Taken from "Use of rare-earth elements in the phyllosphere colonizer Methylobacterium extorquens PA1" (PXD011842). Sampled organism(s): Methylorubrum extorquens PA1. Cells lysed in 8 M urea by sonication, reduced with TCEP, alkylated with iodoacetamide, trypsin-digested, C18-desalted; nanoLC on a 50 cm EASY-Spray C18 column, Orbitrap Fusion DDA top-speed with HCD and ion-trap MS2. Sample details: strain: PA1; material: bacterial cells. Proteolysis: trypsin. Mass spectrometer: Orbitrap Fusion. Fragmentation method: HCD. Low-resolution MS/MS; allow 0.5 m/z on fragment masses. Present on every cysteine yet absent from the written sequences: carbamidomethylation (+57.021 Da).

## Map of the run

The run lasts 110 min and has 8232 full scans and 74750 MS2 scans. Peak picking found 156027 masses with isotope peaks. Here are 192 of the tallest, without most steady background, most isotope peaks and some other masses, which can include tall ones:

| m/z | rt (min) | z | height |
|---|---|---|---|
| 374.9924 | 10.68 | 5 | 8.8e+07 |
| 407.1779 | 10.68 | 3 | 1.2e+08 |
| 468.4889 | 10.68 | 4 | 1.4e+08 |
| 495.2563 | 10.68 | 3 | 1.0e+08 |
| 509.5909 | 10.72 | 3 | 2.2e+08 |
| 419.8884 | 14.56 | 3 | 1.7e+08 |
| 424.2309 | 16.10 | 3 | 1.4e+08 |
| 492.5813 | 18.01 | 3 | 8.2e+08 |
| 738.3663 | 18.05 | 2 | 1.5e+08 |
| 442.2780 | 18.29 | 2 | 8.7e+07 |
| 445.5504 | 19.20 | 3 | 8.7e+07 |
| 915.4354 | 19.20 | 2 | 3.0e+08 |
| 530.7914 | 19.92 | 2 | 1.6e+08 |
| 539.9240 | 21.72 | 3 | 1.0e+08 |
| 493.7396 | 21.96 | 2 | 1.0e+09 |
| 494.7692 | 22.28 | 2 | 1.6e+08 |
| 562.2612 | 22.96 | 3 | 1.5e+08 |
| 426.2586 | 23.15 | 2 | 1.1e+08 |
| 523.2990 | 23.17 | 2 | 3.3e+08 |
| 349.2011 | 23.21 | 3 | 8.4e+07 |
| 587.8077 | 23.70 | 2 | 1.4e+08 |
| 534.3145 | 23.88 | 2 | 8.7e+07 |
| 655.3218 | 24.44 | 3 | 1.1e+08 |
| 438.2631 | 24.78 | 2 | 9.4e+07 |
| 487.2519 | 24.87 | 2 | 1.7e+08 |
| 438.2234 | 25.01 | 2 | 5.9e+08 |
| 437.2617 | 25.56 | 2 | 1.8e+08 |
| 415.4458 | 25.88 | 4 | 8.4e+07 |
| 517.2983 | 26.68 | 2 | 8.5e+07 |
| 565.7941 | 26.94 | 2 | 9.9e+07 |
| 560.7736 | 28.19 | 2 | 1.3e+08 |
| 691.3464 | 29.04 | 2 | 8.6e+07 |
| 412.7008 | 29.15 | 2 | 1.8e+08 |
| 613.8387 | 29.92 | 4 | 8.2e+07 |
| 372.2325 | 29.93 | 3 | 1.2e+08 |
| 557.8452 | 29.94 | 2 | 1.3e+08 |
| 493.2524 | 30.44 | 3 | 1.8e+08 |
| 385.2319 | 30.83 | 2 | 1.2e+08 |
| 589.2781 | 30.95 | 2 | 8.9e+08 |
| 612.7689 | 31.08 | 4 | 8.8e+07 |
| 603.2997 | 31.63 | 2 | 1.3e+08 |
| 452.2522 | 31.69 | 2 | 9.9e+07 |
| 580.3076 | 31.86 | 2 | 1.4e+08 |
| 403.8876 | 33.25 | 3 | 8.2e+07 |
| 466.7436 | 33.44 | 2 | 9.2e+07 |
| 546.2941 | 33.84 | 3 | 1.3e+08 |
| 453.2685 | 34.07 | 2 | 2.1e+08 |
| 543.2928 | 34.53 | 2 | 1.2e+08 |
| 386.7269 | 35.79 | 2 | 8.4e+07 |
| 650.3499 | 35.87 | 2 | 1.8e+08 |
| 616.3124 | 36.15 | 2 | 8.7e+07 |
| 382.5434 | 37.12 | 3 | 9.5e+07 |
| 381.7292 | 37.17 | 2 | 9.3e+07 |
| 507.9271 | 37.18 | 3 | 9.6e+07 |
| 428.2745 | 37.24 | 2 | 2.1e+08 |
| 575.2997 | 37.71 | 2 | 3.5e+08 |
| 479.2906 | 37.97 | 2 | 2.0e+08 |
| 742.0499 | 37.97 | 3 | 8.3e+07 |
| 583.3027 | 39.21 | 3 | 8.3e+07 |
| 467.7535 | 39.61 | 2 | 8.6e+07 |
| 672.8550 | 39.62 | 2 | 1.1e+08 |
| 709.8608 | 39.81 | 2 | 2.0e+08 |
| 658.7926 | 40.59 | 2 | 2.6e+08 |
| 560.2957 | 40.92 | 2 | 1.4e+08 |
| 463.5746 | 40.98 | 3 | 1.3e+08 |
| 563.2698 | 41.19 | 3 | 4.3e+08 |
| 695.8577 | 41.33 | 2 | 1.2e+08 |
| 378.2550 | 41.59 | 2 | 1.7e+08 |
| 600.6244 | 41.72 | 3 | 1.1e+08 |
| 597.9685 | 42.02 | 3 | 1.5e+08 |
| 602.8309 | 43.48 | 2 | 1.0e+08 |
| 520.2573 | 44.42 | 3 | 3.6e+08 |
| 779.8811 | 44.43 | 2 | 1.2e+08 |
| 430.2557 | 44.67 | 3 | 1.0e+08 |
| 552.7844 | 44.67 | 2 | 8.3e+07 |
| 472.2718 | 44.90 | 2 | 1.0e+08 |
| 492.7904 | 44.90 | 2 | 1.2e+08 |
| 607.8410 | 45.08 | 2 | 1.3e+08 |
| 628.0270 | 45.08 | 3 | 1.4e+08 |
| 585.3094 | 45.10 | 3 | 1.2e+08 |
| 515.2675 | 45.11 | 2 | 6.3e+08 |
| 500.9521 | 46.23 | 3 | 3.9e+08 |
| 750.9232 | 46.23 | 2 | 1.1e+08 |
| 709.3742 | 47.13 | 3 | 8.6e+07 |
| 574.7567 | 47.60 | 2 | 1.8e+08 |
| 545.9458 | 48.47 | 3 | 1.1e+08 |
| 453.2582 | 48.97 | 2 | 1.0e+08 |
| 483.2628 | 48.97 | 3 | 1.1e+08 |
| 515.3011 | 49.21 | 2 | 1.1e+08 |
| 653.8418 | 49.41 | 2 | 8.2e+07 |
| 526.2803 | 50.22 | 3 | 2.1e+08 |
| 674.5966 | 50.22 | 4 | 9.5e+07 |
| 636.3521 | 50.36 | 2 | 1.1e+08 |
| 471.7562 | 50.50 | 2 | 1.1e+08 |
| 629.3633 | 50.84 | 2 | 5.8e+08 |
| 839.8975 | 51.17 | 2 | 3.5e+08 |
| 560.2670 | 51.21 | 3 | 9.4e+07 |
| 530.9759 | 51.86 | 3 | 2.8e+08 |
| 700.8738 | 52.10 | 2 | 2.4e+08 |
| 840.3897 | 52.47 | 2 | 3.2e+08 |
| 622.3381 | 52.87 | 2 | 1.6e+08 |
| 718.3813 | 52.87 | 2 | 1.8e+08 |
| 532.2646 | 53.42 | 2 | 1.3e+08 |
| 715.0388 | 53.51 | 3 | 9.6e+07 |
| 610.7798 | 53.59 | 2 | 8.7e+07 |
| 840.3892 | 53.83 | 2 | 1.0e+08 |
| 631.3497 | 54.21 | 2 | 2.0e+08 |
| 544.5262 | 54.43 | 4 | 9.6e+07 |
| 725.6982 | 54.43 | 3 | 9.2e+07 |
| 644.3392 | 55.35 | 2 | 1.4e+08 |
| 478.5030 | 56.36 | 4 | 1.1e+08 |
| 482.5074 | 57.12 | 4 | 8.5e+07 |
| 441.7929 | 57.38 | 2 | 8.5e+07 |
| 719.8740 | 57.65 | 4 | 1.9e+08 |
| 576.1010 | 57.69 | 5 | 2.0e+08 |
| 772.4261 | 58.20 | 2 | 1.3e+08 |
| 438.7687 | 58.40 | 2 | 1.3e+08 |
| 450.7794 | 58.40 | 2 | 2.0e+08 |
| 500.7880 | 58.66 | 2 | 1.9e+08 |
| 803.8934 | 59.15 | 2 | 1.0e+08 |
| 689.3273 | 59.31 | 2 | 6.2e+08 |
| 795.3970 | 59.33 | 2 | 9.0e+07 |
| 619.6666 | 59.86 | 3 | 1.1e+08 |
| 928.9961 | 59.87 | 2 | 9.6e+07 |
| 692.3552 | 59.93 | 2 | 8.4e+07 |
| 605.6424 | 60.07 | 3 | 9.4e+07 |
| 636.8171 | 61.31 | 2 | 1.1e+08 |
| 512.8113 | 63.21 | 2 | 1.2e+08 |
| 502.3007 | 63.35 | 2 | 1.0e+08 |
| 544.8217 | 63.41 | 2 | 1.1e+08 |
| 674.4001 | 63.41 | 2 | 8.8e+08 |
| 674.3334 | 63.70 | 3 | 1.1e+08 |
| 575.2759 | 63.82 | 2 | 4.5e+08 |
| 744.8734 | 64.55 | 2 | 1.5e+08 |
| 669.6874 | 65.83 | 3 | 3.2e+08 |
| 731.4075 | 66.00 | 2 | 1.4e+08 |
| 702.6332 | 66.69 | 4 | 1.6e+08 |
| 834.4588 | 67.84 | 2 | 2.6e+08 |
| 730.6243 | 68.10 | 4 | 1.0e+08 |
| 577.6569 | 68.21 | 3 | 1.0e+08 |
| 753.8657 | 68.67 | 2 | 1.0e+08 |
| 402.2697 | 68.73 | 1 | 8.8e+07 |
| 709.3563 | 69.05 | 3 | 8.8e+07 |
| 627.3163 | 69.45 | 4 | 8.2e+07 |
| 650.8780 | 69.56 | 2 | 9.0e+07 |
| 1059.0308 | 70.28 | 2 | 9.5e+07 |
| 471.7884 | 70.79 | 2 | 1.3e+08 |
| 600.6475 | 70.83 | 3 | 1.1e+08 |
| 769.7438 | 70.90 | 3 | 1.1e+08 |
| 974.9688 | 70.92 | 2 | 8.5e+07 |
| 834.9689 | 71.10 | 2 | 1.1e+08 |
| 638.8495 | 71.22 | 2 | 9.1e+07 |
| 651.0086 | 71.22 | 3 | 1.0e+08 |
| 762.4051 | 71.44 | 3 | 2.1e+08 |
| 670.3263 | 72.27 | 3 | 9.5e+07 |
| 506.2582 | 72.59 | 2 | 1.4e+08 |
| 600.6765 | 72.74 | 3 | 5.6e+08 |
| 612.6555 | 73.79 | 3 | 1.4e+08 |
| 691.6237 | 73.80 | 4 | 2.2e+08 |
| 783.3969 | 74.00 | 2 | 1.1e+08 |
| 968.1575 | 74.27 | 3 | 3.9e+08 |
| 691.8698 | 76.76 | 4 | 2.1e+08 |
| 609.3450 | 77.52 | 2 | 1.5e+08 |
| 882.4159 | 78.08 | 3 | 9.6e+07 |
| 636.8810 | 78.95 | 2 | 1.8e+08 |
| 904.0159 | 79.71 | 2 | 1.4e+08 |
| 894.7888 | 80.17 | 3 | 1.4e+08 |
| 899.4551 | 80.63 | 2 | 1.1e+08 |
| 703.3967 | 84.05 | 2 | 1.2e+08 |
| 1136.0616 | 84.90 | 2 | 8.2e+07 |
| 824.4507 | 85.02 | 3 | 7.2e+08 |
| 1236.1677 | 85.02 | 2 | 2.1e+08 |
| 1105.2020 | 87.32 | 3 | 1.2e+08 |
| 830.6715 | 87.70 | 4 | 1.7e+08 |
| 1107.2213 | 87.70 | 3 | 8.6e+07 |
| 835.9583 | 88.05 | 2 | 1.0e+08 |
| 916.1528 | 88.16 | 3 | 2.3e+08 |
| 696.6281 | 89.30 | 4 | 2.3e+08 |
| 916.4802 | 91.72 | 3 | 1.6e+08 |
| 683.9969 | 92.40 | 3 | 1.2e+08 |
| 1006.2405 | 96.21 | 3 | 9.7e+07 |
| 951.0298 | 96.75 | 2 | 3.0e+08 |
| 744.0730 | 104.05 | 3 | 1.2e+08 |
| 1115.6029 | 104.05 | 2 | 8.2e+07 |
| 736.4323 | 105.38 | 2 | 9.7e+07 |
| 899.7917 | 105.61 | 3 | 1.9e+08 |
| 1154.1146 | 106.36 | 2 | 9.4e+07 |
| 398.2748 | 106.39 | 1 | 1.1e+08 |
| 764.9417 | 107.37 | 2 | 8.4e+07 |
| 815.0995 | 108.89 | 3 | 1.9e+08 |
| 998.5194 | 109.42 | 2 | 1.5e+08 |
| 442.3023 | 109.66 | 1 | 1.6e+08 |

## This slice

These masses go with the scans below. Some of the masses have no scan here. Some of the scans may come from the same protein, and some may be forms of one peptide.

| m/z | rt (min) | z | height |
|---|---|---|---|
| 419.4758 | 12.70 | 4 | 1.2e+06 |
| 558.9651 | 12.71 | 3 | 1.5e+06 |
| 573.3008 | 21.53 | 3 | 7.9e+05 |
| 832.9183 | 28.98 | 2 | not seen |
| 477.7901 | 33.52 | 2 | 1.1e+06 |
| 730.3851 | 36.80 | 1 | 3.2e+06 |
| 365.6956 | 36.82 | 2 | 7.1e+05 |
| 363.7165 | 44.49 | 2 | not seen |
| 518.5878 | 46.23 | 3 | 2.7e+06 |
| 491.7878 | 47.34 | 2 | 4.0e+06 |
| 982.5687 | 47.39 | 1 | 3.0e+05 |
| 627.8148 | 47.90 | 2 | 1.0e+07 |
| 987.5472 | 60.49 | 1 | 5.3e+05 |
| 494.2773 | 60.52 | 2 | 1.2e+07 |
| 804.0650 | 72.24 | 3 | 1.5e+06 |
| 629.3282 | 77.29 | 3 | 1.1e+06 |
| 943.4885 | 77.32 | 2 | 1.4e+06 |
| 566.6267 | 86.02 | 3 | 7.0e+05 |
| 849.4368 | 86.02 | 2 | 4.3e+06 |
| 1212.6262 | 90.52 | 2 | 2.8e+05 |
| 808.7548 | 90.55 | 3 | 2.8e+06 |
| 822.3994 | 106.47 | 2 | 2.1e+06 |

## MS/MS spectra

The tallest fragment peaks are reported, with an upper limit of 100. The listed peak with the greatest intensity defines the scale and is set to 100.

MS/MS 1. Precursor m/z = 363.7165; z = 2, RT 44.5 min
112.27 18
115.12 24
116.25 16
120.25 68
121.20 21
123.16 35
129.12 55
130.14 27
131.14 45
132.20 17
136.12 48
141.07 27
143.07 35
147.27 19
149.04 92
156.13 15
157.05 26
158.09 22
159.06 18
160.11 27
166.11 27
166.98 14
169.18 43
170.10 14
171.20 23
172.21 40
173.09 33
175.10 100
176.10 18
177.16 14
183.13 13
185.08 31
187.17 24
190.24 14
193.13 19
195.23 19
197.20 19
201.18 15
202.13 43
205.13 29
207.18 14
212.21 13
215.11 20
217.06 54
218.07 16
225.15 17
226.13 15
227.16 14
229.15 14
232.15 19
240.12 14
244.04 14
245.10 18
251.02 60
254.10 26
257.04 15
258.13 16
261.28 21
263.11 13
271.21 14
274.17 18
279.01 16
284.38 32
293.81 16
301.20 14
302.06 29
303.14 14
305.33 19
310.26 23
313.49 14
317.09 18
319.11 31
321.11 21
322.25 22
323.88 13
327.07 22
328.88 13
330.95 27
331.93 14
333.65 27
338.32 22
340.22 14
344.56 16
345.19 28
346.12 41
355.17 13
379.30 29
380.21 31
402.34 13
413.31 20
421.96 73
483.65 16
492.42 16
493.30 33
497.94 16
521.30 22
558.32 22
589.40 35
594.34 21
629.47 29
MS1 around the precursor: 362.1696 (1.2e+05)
Candidate peptides: not identified

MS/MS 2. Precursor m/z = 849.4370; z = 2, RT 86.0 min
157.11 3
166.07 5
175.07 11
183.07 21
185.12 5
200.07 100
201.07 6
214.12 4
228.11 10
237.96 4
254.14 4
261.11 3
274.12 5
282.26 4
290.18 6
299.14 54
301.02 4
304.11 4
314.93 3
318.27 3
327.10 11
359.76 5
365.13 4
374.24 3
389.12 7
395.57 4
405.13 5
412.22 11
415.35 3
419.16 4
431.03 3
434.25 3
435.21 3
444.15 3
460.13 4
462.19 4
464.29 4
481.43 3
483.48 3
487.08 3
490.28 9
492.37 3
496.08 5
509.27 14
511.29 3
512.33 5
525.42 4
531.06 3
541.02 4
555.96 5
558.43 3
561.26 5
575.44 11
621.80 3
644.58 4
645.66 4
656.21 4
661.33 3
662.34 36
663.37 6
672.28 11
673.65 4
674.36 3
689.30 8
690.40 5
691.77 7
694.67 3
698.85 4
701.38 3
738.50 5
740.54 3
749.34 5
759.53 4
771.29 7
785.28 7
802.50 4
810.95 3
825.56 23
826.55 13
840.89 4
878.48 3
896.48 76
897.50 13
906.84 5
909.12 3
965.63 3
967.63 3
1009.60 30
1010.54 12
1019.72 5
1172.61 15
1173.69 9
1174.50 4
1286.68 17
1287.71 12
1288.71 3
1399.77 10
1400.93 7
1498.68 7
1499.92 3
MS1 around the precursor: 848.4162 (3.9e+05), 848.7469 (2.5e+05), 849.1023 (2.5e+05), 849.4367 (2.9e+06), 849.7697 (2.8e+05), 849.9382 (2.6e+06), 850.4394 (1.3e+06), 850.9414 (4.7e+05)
Candidate peptides:
  AQVLNYLAYSWVDR, 0.99
Source protein: Tetratricopeptide TPR_2 repeat protein (TK0001_2633, A0A2N9APG1, Methylorubrum extorquens)
What each peak is: {"y1 +R": 175.07, "y2 +D": 290.18, "y3 +V": 389.12, "y4 +W": 575.44, "y5 +S": 662.34, "y6 +Y": 825.56, "y7 +A": 896.48, "y8 +L": 1009.60, "y9 +Y": 1172.61, "y10 +N": 1286.68, "y11 +L": 1399.77, "y12 +V": 1498.68, "b2 +AQ": 200.07, "b3 +V": 299.14, "b4 +L": 412.22, "b6 +NY": 689.30, "b7 +L": 802.50, "y1-H2O": 157.11, "y7-H2O": 878.48, "b2-NH3": 183.07, "b3-NH3": 282.26, "b5-NH3": 509.27, "b6-NH3": 672.28, "a6": 661.33, "y5 iso1": 663.37, "y6 iso1": 826.55, "y7 iso1": 897.50, "y8 iso1": 1010.54, "y9 iso1": 1173.69, "y10 iso1": 1287.71, "y11 iso1": 1400.93}

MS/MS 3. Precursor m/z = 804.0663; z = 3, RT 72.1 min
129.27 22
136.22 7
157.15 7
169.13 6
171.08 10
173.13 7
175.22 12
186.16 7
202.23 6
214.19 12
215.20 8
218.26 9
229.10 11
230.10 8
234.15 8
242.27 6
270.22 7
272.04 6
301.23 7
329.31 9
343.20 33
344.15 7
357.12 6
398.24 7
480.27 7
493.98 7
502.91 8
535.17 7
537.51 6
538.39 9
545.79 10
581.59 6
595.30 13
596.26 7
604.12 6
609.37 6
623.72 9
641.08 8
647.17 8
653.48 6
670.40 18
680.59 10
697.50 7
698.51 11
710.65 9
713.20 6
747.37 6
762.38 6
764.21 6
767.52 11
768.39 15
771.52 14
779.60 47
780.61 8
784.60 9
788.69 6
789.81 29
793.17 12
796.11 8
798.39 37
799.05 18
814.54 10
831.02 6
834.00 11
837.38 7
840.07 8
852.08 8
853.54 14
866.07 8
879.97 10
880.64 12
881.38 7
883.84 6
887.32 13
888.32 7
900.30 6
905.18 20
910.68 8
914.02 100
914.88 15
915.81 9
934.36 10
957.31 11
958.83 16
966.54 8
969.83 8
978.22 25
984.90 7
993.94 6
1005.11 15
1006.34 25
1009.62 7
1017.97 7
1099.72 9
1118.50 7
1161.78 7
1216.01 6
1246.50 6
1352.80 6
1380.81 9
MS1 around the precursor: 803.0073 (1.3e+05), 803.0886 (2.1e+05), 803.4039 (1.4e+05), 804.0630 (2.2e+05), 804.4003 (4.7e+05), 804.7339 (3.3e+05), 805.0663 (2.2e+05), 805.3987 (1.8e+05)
Candidate peptides:
  [Carbamyl]-AVELKPGDPTINDHLGDAYWR, 0.85
  other, 0.15
Source protein: Tetratricopeptide TPR_2 repeat protein (TK0001_2633, A0A2N9APG1, Methylorubrum extorquens)
What each peak is: {"y1 +R": 175.22, "y4 +AYW": 595.30, "y6 +GD": 767.52, "y7 +L": 880.64, "y11^2": 680.59, "y13^2 +PT": 779.60, "y16^2 +PGD": 914.02, "y17^2 +K": 978.22, "b2 +[Carbamyl]-AV": 214.19, "b3 +E": 343.20, "b8": 853.54, "b13^2": 697.50, "y1-H2O": 157.15, "y16-H2O^2": 905.18, "a2": 186.16, "a6": 653.48, "parent-H2O^3": 798.39, "imm(Y)": 136.22}

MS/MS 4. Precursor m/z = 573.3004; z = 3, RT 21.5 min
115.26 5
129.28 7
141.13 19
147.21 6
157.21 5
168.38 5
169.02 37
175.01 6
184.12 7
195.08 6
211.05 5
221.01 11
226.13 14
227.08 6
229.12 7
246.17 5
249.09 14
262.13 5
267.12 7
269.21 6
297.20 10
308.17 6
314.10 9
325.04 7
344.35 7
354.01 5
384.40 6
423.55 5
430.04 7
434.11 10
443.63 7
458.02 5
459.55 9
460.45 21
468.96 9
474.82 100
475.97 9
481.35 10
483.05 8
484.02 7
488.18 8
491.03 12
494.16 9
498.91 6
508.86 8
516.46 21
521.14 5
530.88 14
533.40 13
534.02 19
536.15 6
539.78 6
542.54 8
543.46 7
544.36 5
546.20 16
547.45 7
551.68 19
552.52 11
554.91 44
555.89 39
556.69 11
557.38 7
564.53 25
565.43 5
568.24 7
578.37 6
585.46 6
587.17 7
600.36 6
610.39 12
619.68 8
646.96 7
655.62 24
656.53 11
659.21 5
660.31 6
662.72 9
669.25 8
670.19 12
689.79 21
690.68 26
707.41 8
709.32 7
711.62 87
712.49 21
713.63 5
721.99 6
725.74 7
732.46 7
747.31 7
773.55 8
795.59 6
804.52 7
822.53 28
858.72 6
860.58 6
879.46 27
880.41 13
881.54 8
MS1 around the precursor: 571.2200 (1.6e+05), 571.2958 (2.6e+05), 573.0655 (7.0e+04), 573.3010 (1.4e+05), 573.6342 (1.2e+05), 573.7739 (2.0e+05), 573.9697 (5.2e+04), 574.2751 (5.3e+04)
Candidate peptides:
  GAPAPSEPPGAADKKPGK[Carbamyl], 0.35
  GAPAPSEPPGAADKK[Carbamyl]PGK, 0.30
  GAPAPSEPPGAADK[Carbamyl]KPGK, 0.20
  other, 0.15
Source protein: Tetratricopeptide TPR_2 repeat protein (TK0001_2633, A0A2N9APG1, Methylorubrum extorquens)
What each peak is under the best match: {"y5": 600.36, "y11^2": 554.91, "y12^2 +E": 619.68, "y13^2 +S": 662.72, "y14^2 +P": 711.62, "y14^3": 474.82, "y16^3 +PA": 530.88, "b3 +GAP": 226.13, "b4 +A": 297.20, "b6 +PS": 481.35, "b8 +EP": 707.41, "b9 +P": 804.52, "b7 or y12-H2O^2": 610.39}

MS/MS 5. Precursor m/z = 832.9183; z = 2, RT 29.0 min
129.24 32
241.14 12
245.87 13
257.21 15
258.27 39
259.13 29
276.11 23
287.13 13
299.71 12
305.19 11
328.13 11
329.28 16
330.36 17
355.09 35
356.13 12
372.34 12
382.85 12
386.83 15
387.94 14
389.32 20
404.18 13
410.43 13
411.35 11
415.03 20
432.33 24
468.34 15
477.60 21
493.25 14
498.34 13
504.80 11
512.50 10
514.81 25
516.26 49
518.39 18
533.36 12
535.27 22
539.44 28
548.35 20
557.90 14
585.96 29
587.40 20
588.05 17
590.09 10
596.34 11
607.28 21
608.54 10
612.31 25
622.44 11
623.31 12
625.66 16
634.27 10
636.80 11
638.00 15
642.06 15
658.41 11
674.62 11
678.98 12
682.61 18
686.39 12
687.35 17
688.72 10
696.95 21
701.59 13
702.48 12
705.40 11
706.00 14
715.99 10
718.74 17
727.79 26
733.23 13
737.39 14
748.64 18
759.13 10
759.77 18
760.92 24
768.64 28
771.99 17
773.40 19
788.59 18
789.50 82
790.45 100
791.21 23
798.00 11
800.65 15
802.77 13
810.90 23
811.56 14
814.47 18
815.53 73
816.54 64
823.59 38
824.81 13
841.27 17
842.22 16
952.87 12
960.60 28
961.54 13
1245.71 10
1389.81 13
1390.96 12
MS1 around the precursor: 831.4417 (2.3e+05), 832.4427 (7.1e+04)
Candidate peptides:
  AYGKDAVHAAYLEEK, 0.99
Source protein: EcsC family protein (BK022_13005, A0A1S1P4W4, Methylorubrum extorquens)
What each peak is: {"y2 +EK": 276.11, "y4 +LE": 518.39, "y7 +AAY": 823.59, "y8 +H": 960.60, "y11 +DAV": 1245.71, "y13^2 +GK": 715.99, "b5": 535.27, "b7 +AV": 705.40, "b13": 1389.81, "y1-H2O": 129.24, "y2-H2O": 258.27, "b7-H2O or y12^2": 687.35, "y8 iso1": 961.54, "b13 iso1": 1390.96}

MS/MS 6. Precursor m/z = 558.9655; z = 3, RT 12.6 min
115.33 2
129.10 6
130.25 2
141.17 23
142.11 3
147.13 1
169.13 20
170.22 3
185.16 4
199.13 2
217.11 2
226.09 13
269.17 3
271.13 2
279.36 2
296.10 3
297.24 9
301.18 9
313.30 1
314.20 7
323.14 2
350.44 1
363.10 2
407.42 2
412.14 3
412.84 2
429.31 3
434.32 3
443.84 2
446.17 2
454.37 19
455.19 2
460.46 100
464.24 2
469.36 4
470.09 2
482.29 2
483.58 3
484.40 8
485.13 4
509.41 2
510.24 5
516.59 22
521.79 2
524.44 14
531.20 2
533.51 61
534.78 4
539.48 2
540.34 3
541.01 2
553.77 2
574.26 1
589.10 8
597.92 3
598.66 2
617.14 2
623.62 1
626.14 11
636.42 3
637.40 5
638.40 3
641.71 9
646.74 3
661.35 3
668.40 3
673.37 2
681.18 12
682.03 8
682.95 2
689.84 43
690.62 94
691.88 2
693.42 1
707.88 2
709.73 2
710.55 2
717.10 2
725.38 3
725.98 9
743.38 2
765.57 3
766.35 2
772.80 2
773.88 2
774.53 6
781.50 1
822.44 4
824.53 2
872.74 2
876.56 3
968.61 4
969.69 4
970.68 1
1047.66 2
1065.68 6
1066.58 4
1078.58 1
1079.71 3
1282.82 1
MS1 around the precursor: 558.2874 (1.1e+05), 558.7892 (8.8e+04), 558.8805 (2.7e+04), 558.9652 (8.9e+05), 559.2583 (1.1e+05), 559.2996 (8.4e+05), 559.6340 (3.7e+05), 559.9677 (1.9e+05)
Candidate peptides:
  GAPAPSEPPGAADKKPGK, 0.99
Source protein: Tetratricopeptide TPR_2 repeat protein (TK0001_2633, A0A2N9APG1, Methylorubrum extorquens)
What each peak is: {"y3 +PGK": 301.18, "y4 +K": 429.31, "y7 +ADK": 743.38, "y10 +PGA": 968.61, "y11 +P": 1065.68, "y11^2": 533.51, "y12^2 +E": 597.92, "y13^2 +S": 641.71, "y14^2 +P": 689.84, "y14^3": 460.46, "y16^2 +PA": 773.88, "y16^3": 516.59, "b3 +GAP": 226.09, "b4 +A": 297.24, "y11-H2O^2": 524.44, "y14-H2O^2": 681.18, "y14-H2O^3": 454.37, "a4": 269.17, "y11 iso1": 1066.58}

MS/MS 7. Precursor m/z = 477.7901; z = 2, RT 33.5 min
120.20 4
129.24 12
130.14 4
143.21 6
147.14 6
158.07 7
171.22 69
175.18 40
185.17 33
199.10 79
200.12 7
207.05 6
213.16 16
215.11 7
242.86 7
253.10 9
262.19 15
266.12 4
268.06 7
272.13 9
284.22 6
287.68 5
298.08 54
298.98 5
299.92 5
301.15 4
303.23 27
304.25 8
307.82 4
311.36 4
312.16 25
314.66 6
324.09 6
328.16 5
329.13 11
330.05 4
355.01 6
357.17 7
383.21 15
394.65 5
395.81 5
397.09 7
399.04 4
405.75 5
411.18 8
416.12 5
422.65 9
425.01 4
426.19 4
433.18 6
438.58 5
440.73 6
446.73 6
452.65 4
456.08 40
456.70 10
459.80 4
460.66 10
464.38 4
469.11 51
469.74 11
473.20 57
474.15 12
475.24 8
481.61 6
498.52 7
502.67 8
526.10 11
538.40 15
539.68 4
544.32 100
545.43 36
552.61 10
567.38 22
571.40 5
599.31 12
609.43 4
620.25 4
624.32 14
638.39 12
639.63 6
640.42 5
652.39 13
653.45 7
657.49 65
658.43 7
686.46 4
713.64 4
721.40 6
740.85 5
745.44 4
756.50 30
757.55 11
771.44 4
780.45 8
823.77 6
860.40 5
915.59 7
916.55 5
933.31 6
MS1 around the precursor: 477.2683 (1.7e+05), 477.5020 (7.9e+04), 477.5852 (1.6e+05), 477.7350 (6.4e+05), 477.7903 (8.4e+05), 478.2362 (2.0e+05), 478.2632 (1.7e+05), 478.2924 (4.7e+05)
Candidate peptides:
  VVVLAGSPGR, 0.99
Source protein: ABC transporter (BK022_17900, A0A1S1P4S8, Methylorubrum extorquens)
What each peak is: {"y1 +R": 175.18, "y3 +PG": 329.13, "y4 +S": 416.12, "y5 +G": 473.20, "y6 +A": 544.32, "y7 +L": 657.49, "y8 +V": 756.50, "b2 +VV": 199.10, "b3 +V": 298.08, "b4 +L": 411.18, "b9": 780.45, "y2-NH3": 215.11, "y3-NH3": 312.16, "b5-H2O": 464.38, "a2": 171.22, "a4": 383.21, "parent-H2O^2": 469.11, "y5 iso1": 474.15, "y6 iso1": 545.43, "y7 iso1": 658.43, "y8 iso1": 757.55}

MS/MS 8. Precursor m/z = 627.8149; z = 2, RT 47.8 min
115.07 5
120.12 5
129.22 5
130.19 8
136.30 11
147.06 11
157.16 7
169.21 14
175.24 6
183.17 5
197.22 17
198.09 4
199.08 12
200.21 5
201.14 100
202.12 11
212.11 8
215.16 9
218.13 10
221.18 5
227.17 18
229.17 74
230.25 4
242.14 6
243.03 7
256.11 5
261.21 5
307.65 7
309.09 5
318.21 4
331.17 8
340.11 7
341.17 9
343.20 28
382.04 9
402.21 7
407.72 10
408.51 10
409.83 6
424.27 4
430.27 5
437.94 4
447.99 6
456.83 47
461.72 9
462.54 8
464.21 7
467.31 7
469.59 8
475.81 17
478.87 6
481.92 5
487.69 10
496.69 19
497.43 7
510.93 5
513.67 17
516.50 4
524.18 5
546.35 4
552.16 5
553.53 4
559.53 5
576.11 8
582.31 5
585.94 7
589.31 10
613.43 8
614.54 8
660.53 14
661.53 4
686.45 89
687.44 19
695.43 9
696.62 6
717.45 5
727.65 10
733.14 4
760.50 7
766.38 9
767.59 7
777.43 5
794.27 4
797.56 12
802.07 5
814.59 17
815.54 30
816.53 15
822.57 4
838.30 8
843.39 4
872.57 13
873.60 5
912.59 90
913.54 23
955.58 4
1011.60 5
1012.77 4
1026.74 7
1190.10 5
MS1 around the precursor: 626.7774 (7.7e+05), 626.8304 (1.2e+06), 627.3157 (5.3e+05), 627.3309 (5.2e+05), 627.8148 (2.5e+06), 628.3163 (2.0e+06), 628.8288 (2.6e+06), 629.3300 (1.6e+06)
Candidate peptides:
  DLNPEPEELAK, 0.99
Source protein: Tetratricopeptide TPR_2 repeat protein (TK0001_2633, A0A2N9APG1, Methylorubrum extorquens)
What each peak is: {"y1 +K": 147.06, "y2 +A": 218.13, "y3 +L": 331.17, "y5 +EE": 589.31, "y6 +P": 686.45, "y7 +E": 815.54, "y8 +P": 912.59, "y8^2": 456.83, "b2 +DL": 229.17, "b3 +N": 343.20, "y1-H2O": 129.22, "y1-NH3": 130.19, "b7-H2O": 777.43, "a2": 201.14, "y6 iso1": 687.44, "y7 iso1": 816.53, "y8 iso1": 913.54}

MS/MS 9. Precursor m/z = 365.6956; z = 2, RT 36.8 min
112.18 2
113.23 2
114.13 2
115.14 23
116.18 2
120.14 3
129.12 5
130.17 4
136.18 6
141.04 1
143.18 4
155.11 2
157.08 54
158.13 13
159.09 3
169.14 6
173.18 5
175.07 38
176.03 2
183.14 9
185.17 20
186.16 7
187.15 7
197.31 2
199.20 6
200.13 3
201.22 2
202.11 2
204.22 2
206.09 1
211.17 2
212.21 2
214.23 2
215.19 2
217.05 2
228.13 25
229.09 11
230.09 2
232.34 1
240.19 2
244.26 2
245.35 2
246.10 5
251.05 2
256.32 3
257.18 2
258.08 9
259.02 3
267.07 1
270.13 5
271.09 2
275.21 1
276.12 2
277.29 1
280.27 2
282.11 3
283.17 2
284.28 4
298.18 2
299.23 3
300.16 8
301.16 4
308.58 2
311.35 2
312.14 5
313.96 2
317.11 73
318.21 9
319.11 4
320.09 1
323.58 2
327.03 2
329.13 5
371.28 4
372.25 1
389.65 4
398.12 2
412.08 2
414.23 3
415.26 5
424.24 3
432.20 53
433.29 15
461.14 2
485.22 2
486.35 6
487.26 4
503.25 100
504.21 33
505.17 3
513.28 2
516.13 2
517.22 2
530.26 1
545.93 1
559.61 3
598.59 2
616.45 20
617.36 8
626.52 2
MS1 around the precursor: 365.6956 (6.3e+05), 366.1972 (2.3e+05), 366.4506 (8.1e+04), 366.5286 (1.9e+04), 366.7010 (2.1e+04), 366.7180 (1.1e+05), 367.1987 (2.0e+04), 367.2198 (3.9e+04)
Candidate peptides:
  QVADAAR, 0.98
Source protein: histidine kinase (Mchl_0540, B7L1S7, Methylorubrum extorquens)
What each peak is: {"y1 +R": 175.07, "y2 +A": 246.10, "y3 +A": 317.11, "y4 +D": 432.20, "y5 +A": 503.25, "b2 +QV": 228.13, "y1-H2O": 157.08, "y3-NH3": 300.16, "b2-NH3": 211.17, "b3-NH3": 282.11, "y4 iso1": 433.29, "y5 iso1": 504.21}

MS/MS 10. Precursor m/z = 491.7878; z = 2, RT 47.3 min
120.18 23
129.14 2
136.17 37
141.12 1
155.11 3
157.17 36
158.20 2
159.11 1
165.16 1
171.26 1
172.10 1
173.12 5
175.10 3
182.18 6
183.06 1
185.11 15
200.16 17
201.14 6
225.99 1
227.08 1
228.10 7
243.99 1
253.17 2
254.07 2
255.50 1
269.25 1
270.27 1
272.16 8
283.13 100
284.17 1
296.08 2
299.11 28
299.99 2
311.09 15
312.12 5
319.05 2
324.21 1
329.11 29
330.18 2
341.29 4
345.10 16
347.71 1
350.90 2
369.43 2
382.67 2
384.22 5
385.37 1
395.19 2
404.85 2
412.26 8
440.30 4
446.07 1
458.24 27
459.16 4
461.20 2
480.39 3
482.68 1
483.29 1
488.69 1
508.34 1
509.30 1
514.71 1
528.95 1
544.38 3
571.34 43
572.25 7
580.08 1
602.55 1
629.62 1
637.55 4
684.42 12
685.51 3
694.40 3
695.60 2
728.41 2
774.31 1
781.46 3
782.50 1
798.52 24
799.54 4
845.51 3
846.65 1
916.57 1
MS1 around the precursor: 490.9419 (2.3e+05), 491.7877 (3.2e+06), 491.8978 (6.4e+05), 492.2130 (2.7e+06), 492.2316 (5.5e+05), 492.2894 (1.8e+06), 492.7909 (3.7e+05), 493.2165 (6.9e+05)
Candidate peptides:
  AINLIEPGR, 0.98
Source protein: Tetratricopeptide TPR_2 repeat protein (TK0001_2633, A0A2N9APG1, Methylorubrum extorquens)
What each peak is: {"y1 +R": 175.10, "y3 +PG": 329.11, "y4 +E": 458.24, "y5 +I": 571.34, "y6 +L": 684.42, "y7 +N": 798.52, "b2 +AI": 185.11, "b3 +N": 299.11, "b4 +L": 412.26, "y3-H2O": 311.09, "y4-H2O": 440.30, "y7-NH3": 781.46, "a2": 157.17, "a4": 384.22, "y4 iso1": 459.16, "y5 iso1": 572.25, "y6 iso1": 685.51, "y7-NH3 iso1": 782.50, "y7 iso1": 799.54}

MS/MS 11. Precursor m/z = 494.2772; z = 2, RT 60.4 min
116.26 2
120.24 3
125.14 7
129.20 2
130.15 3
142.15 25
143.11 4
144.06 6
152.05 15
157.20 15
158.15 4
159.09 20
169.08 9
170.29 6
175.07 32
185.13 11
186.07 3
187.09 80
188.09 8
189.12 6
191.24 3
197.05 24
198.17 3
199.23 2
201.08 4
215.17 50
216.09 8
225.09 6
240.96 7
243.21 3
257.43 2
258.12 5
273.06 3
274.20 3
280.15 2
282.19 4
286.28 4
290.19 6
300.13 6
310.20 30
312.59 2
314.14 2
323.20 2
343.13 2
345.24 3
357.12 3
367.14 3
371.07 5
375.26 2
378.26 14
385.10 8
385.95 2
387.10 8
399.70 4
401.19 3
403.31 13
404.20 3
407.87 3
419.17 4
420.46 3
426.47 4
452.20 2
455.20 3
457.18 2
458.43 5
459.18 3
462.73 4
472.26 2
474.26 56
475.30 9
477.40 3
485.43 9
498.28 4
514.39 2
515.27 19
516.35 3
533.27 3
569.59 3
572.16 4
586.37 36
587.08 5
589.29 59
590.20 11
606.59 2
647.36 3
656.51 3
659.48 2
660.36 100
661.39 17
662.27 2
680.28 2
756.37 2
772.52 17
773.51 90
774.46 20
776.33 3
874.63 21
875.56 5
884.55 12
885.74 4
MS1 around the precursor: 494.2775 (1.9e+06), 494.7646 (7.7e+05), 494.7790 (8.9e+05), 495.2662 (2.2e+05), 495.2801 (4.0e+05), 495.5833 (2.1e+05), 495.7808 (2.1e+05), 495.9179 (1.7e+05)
Candidate peptides:
  LTLADALDR, 0.99
Source protein: Tetratricopeptide TPR_2 repeat protein (TK0001_2633, A0A2N9APG1, Methylorubrum extorquens)
What each peak is: {"y1 +R": 175.07, "y2 +D": 290.19, "y3 +L": 403.31, "y4 +A": 474.26, "y5 +D": 589.29, "y6 +A": 660.36, "y7 +L": 773.51, "y8 +T": 874.63, "b2 +LT": 215.17, "b5 +LAD": 514.39, "y1-H2O": 157.20, "y7-NH3": 756.37, "y7-H2O^2": 378.26, "b2-H2O": 197.05, "b3-H2O": 310.20, "a2": 187.09, "parent-H2O^2": 485.43, "y3 iso1": 404.20, "y4 iso1": 475.30, "y5 iso1": 590.20, "y6 iso1": 661.39, "y7 iso1": 774.46, "y8 iso1": 875.56}

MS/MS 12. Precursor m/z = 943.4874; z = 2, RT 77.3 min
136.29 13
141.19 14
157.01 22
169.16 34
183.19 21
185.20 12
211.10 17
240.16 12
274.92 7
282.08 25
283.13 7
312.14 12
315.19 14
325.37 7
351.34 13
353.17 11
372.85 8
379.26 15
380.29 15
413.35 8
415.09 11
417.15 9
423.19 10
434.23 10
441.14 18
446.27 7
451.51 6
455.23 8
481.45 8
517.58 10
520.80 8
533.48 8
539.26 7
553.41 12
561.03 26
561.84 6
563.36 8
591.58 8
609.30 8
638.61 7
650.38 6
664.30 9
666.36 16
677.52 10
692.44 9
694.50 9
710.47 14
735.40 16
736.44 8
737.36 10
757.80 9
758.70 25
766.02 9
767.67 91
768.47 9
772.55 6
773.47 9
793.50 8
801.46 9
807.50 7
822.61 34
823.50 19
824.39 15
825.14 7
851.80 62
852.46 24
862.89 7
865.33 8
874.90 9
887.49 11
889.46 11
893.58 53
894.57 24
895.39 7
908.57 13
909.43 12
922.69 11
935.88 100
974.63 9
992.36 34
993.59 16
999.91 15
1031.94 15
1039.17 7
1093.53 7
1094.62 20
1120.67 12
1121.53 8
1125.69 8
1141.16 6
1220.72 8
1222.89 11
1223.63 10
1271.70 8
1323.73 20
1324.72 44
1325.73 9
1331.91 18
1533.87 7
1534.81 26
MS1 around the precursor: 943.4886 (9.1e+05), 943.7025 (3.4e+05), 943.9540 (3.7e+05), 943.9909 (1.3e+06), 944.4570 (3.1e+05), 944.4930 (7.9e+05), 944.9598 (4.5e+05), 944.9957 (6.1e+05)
Candidate peptides:
  ALPAPITETVASATEGAMR, 0.99
Source protein: EcsC family protein (BK022_13005, A0A1S1P4W4, Methylorubrum extorquens)
What each peak is: {"y4": 434.23, "y7 +ATE": 735.40, "y8 +S": 822.61, "y9 +A": 893.58, "y10 +V": 992.36, "y11 +T": 1093.53, "y15": 1533.87, "y15^2": 767.67, "y17^2 +PA": 851.80, "b2 +AL": 185.20, "b3 +P": 282.08, "b4 +A": 353.17, "b8": 793.50, "y4-NH3": 417.15, "a4": 325.37, "a2 or y1-H2O": 157.01, "b6 or y5": 563.36, "y6 or b7": 664.30, "b13 or y12": 1222.89, "y13 or b14": 1323.73, "y7 iso1": 736.44, "y8 iso1": 823.50}

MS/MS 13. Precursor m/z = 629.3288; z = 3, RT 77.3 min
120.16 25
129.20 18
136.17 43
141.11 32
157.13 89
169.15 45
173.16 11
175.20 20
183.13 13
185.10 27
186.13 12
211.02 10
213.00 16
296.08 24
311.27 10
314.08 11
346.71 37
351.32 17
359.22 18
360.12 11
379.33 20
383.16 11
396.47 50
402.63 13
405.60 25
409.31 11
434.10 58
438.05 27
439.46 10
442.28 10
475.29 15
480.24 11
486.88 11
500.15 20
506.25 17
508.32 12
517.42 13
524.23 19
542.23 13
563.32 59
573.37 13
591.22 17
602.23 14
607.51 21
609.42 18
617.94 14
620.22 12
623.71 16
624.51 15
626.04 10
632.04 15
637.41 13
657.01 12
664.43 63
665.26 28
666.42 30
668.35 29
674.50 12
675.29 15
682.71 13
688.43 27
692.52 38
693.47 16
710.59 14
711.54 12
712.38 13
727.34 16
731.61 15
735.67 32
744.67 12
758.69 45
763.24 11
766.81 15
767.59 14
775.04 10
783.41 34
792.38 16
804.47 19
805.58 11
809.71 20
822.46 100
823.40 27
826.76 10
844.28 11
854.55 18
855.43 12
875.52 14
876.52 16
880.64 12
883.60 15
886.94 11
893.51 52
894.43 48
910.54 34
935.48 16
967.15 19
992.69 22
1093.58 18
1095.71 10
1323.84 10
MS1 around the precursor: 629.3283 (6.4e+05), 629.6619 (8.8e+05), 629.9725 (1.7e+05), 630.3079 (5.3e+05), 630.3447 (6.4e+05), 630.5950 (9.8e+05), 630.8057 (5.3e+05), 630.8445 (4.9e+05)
Same neutral mass as scan 12, in a different charge state and at about the same time. The peaks in common include scan 12's b2, y4, y7, y8, y9, y10 and y11.
Candidate peptides:
  ALPAPITETVASATEGAMR, 0.99
Source protein: EcsC family protein (BK022_13005, A0A1S1P4W4, Methylorubrum extorquens)
What each peak is: {"y1 +R": 175.20, "y4 +GAM": 434.10, "y5 +E": 563.32, "y7 +AT": 735.67, "y8 +S": 822.46, "y9 +A": 893.51, "y10 +V": 992.69, "y11 +T": 1093.58, "b2 +AL": 185.10, "a2 or y1-H2O": 157.13, "y6 or b7": 664.43, "b14 or y13": 1323.84, "y8 iso1": 823.40}

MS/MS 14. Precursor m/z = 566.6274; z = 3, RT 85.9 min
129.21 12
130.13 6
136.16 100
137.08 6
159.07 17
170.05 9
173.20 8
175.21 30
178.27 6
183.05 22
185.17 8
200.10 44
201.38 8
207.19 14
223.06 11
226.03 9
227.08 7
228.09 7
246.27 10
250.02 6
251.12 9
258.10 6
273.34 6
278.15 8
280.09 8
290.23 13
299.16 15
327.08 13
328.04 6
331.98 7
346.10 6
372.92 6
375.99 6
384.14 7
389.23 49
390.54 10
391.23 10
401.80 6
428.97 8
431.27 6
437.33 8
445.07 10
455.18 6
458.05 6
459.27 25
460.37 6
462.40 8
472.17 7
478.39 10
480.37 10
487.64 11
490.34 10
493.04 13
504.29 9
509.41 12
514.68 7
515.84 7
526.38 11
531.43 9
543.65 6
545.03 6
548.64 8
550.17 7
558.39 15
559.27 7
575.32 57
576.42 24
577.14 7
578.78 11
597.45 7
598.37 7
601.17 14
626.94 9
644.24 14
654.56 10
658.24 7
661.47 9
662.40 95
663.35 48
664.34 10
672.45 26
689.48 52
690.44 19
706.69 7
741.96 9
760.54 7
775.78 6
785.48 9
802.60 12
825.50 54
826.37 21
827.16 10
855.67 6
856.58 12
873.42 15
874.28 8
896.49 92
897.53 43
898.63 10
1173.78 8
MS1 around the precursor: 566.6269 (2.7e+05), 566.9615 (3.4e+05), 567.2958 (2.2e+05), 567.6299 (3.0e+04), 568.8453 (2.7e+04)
The same neutral mass as scan 2, at another charge and at about the same time. Recurring here: that scan's b7, y1, y2, y3, y4, y5, y6 and y7.
Candidate peptides:
  AQVLNYLAYSWVDR, 0.99
Source protein: Tetratricopeptide TPR_2 repeat protein (TK0001_2633, A0A2N9APG1, Methylorubrum extorquens)
What each peak is: {"y1 +R": 175.21, "y2 +D": 290.23, "y3 +V": 389.23, "y4 +W": 575.32, "y5 +S": 662.40, "y6 +Y": 825.50, "y7 +A": 896.49, "b2 +AQ": 200.10, "b3 +V": 299.16, "b5 +LN": 526.38, "b6 +Y": 689.48, "b7 +L": 802.60, "b7^2": 401.80, "b8 +A": 873.42, "b8^2": 437.33, "b7-NH3": 785.48, "imm(Y)": 136.16, "imm(W)": 159.07, "y4 iso1": 576.42, "y5 iso1": 663.35, "b6 iso1": 690.44, "y6 iso1": 826.37, "b8 iso1": 874.28, "y7 iso1": 897.53}

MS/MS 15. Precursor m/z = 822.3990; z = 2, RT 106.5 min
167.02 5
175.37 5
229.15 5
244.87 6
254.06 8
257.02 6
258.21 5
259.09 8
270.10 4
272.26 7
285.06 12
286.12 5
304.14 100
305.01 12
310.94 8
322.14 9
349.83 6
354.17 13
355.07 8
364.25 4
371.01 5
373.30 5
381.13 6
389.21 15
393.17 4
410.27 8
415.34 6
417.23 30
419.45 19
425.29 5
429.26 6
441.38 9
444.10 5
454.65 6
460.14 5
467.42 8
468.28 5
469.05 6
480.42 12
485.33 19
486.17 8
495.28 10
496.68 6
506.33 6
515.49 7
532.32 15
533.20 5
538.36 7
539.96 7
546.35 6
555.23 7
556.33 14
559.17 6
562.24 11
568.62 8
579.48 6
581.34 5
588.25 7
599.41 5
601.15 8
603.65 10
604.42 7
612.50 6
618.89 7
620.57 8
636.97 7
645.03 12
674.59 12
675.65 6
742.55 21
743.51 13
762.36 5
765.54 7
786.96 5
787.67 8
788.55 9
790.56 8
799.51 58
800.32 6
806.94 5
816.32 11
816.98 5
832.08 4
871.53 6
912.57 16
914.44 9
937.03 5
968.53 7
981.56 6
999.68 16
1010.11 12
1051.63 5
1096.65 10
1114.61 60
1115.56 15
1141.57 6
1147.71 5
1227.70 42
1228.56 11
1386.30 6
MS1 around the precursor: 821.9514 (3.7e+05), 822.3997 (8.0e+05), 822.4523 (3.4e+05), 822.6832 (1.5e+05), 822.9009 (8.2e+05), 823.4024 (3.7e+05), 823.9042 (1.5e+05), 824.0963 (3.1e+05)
Candidate peptides:
  DGMIIDSLGWAYFR, 0.99
Source protein: Tetratricopeptide TPR_2 repeat protein (TK0001_2633, A0A2N9APG1, Methylorubrum extorquens)
What each peak is: {"y2 +FR": 322.14, "y3 +Y": 485.33, "y4 +A": 556.33, "y5 +W": 742.55, "y6 +G": 799.51, "y7 +L": 912.57, "y8 +S": 999.68, "y9 +D": 1114.61, "y10 +I": 1227.70, "b3 +DGM": 304.14, "b4 +I": 417.23, "y4-H2O": 538.36, "y8-H2O": 981.56, "y9-H2O": 1096.65, "b11-H2O": 1141.57, "a4": 389.21, "y3 iso1": 486.17, "y5 iso1": 743.51, "y6 iso1": 800.32, "y9 iso1": 1115.56, "y10 iso1": 1228.56}

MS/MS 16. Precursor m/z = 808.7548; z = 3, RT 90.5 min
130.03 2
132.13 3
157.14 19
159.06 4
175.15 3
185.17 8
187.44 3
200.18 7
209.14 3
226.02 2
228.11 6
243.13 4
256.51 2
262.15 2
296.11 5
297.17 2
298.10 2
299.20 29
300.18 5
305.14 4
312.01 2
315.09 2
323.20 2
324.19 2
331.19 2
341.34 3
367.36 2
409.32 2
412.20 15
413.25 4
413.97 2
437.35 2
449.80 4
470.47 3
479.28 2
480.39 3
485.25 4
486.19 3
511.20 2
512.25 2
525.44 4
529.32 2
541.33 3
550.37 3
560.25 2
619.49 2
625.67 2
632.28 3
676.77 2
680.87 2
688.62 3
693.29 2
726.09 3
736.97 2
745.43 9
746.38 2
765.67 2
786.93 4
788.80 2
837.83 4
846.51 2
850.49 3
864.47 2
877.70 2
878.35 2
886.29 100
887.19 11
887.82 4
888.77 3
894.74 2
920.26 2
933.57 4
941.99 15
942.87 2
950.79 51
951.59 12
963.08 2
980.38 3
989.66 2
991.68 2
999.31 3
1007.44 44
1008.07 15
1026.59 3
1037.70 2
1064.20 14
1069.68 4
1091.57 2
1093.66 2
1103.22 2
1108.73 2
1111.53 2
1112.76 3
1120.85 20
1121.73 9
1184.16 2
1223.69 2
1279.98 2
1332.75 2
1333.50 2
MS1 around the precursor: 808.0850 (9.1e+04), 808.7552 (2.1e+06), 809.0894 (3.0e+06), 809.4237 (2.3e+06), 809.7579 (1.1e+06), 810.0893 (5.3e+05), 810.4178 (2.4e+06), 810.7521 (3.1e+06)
Relative to scan 10, the neutral mass is about 1441.68 Da heavier. Recurring here: scan 10's b2, b3, b4 and y1.
Candidate peptides:
  AINLIEPGREANNWTLFYFR, 0.99
Source protein: Tetratricopeptide TPR_2 repeat protein (TK0001_2633, A0A2N9APG1, Methylorubrum extorquens)
What each peak is: {"y1 +R": 175.15, "y3 +YF": 485.25, "y4 +F": 632.28, "y5 +L": 745.43, "y14^2": 886.29, "y15^2 +E": 950.79, "y16^2 +I": 1007.44, "y18^2 +NL": 1120.85, "b2 +AI": 185.17, "b3 +N": 299.20, "b4 +L": 412.20, "b5 +I": 525.44, "b10": 1093.66, "y2-NH3": 305.14, "a2 or y1-H2O": 157.14, "imm(W)": 159.06, "b4 iso1": 413.25, "y5 iso1": 746.38}

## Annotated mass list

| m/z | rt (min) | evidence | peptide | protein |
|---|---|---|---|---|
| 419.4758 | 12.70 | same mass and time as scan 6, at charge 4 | GAPAPSEPPGAADKKPGK | Tetratricopeptide TPR_2 repeat protein (A0A2N9APG1) |
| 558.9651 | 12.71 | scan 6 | GAPAPSEPPGAADKKPGK | Tetratricopeptide TPR_2 repeat protein (A0A2N9APG1) |
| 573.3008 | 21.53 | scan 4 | GAPAPSEPPGAADKKPGK[Carbamyl] (site uncertain) | Tetratricopeptide TPR_2 repeat protein (A0A2N9APG1) |
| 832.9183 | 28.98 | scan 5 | AYGKDAVHAAYLEEK | EcsC family protein (A0A1S1P4W4) |
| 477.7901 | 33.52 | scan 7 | VVVLAGSPGR | ABC transporter (A0A1S1P4S8) |
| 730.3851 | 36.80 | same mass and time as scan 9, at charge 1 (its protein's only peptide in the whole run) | QVADAAR | histidine kinase (B7L1S7) (rests on one peptide) |
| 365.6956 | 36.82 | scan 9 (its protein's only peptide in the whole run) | QVADAAR | histidine kinase (B7L1S7) (rests on one peptide) |
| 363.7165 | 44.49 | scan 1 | unlabelled | - |
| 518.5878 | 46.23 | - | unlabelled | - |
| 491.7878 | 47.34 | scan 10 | AINLIEPGR | Tetratricopeptide TPR_2 repeat protein (A0A2N9APG1) |
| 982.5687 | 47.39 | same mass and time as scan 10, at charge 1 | AINLIEPGR | Tetratricopeptide TPR_2 repeat protein (A0A2N9APG1) |
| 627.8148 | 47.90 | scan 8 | DLNPEPEELAK | Tetratricopeptide TPR_2 repeat protein (A0A2N9APG1) |
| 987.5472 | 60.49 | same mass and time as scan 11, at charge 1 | LTLADALDR | Tetratricopeptide TPR_2 repeat protein (A0A2N9APG1) |
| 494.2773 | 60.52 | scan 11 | LTLADALDR | Tetratricopeptide TPR_2 repeat protein (A0A2N9APG1) |
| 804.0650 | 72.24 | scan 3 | [Carbamyl]-AVELKPGDPTINDHLGDAYWR | Tetratricopeptide TPR_2 repeat protein (A0A2N9APG1) |
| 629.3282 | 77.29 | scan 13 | ALPAPITETVASATEGAMR | EcsC family protein (A0A1S1P4W4) |
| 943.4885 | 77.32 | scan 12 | ALPAPITETVASATEGAMR | EcsC family protein (A0A1S1P4W4) |
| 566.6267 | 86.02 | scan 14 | AQVLNYLAYSWVDR | Tetratricopeptide TPR_2 repeat protein (A0A2N9APG1) |
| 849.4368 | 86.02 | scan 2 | AQVLNYLAYSWVDR | Tetratricopeptide TPR_2 repeat protein (A0A2N9APG1) |
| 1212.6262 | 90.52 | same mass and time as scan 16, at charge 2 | AINLIEPGREANNWTLFYFR | Tetratricopeptide TPR_2 repeat protein (A0A2N9APG1) |
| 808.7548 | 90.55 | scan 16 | AINLIEPGREANNWTLFYFR | Tetratricopeptide TPR_2 repeat protein (A0A2N9APG1) |
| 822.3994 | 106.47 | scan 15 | DGMIIDSLGWAYFR | Tetratricopeptide TPR_2 repeat protein (A0A2N9APG1) |

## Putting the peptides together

- Scans 2, 3, 4, 6, 8, 10, 11, 14, 15 and 16: 8 peptides of Tetratricopeptide TPR_2 repeat protein (TK0001_2633, A0A2N9APG1, Methylorubrum extorquens). These scans cover residues 318-326, 408-427, 460-473, 494-507, 521-541, 557-567 and 616-633 of its 633 residues.
- Scans 5, 12 and 13: 2 peptides of EcsC family protein (BK022_13005, A0A1S1P4W4, Methylorubrum extorquens). These scans cover residues 61-79 and 288-302 of its 308 residues.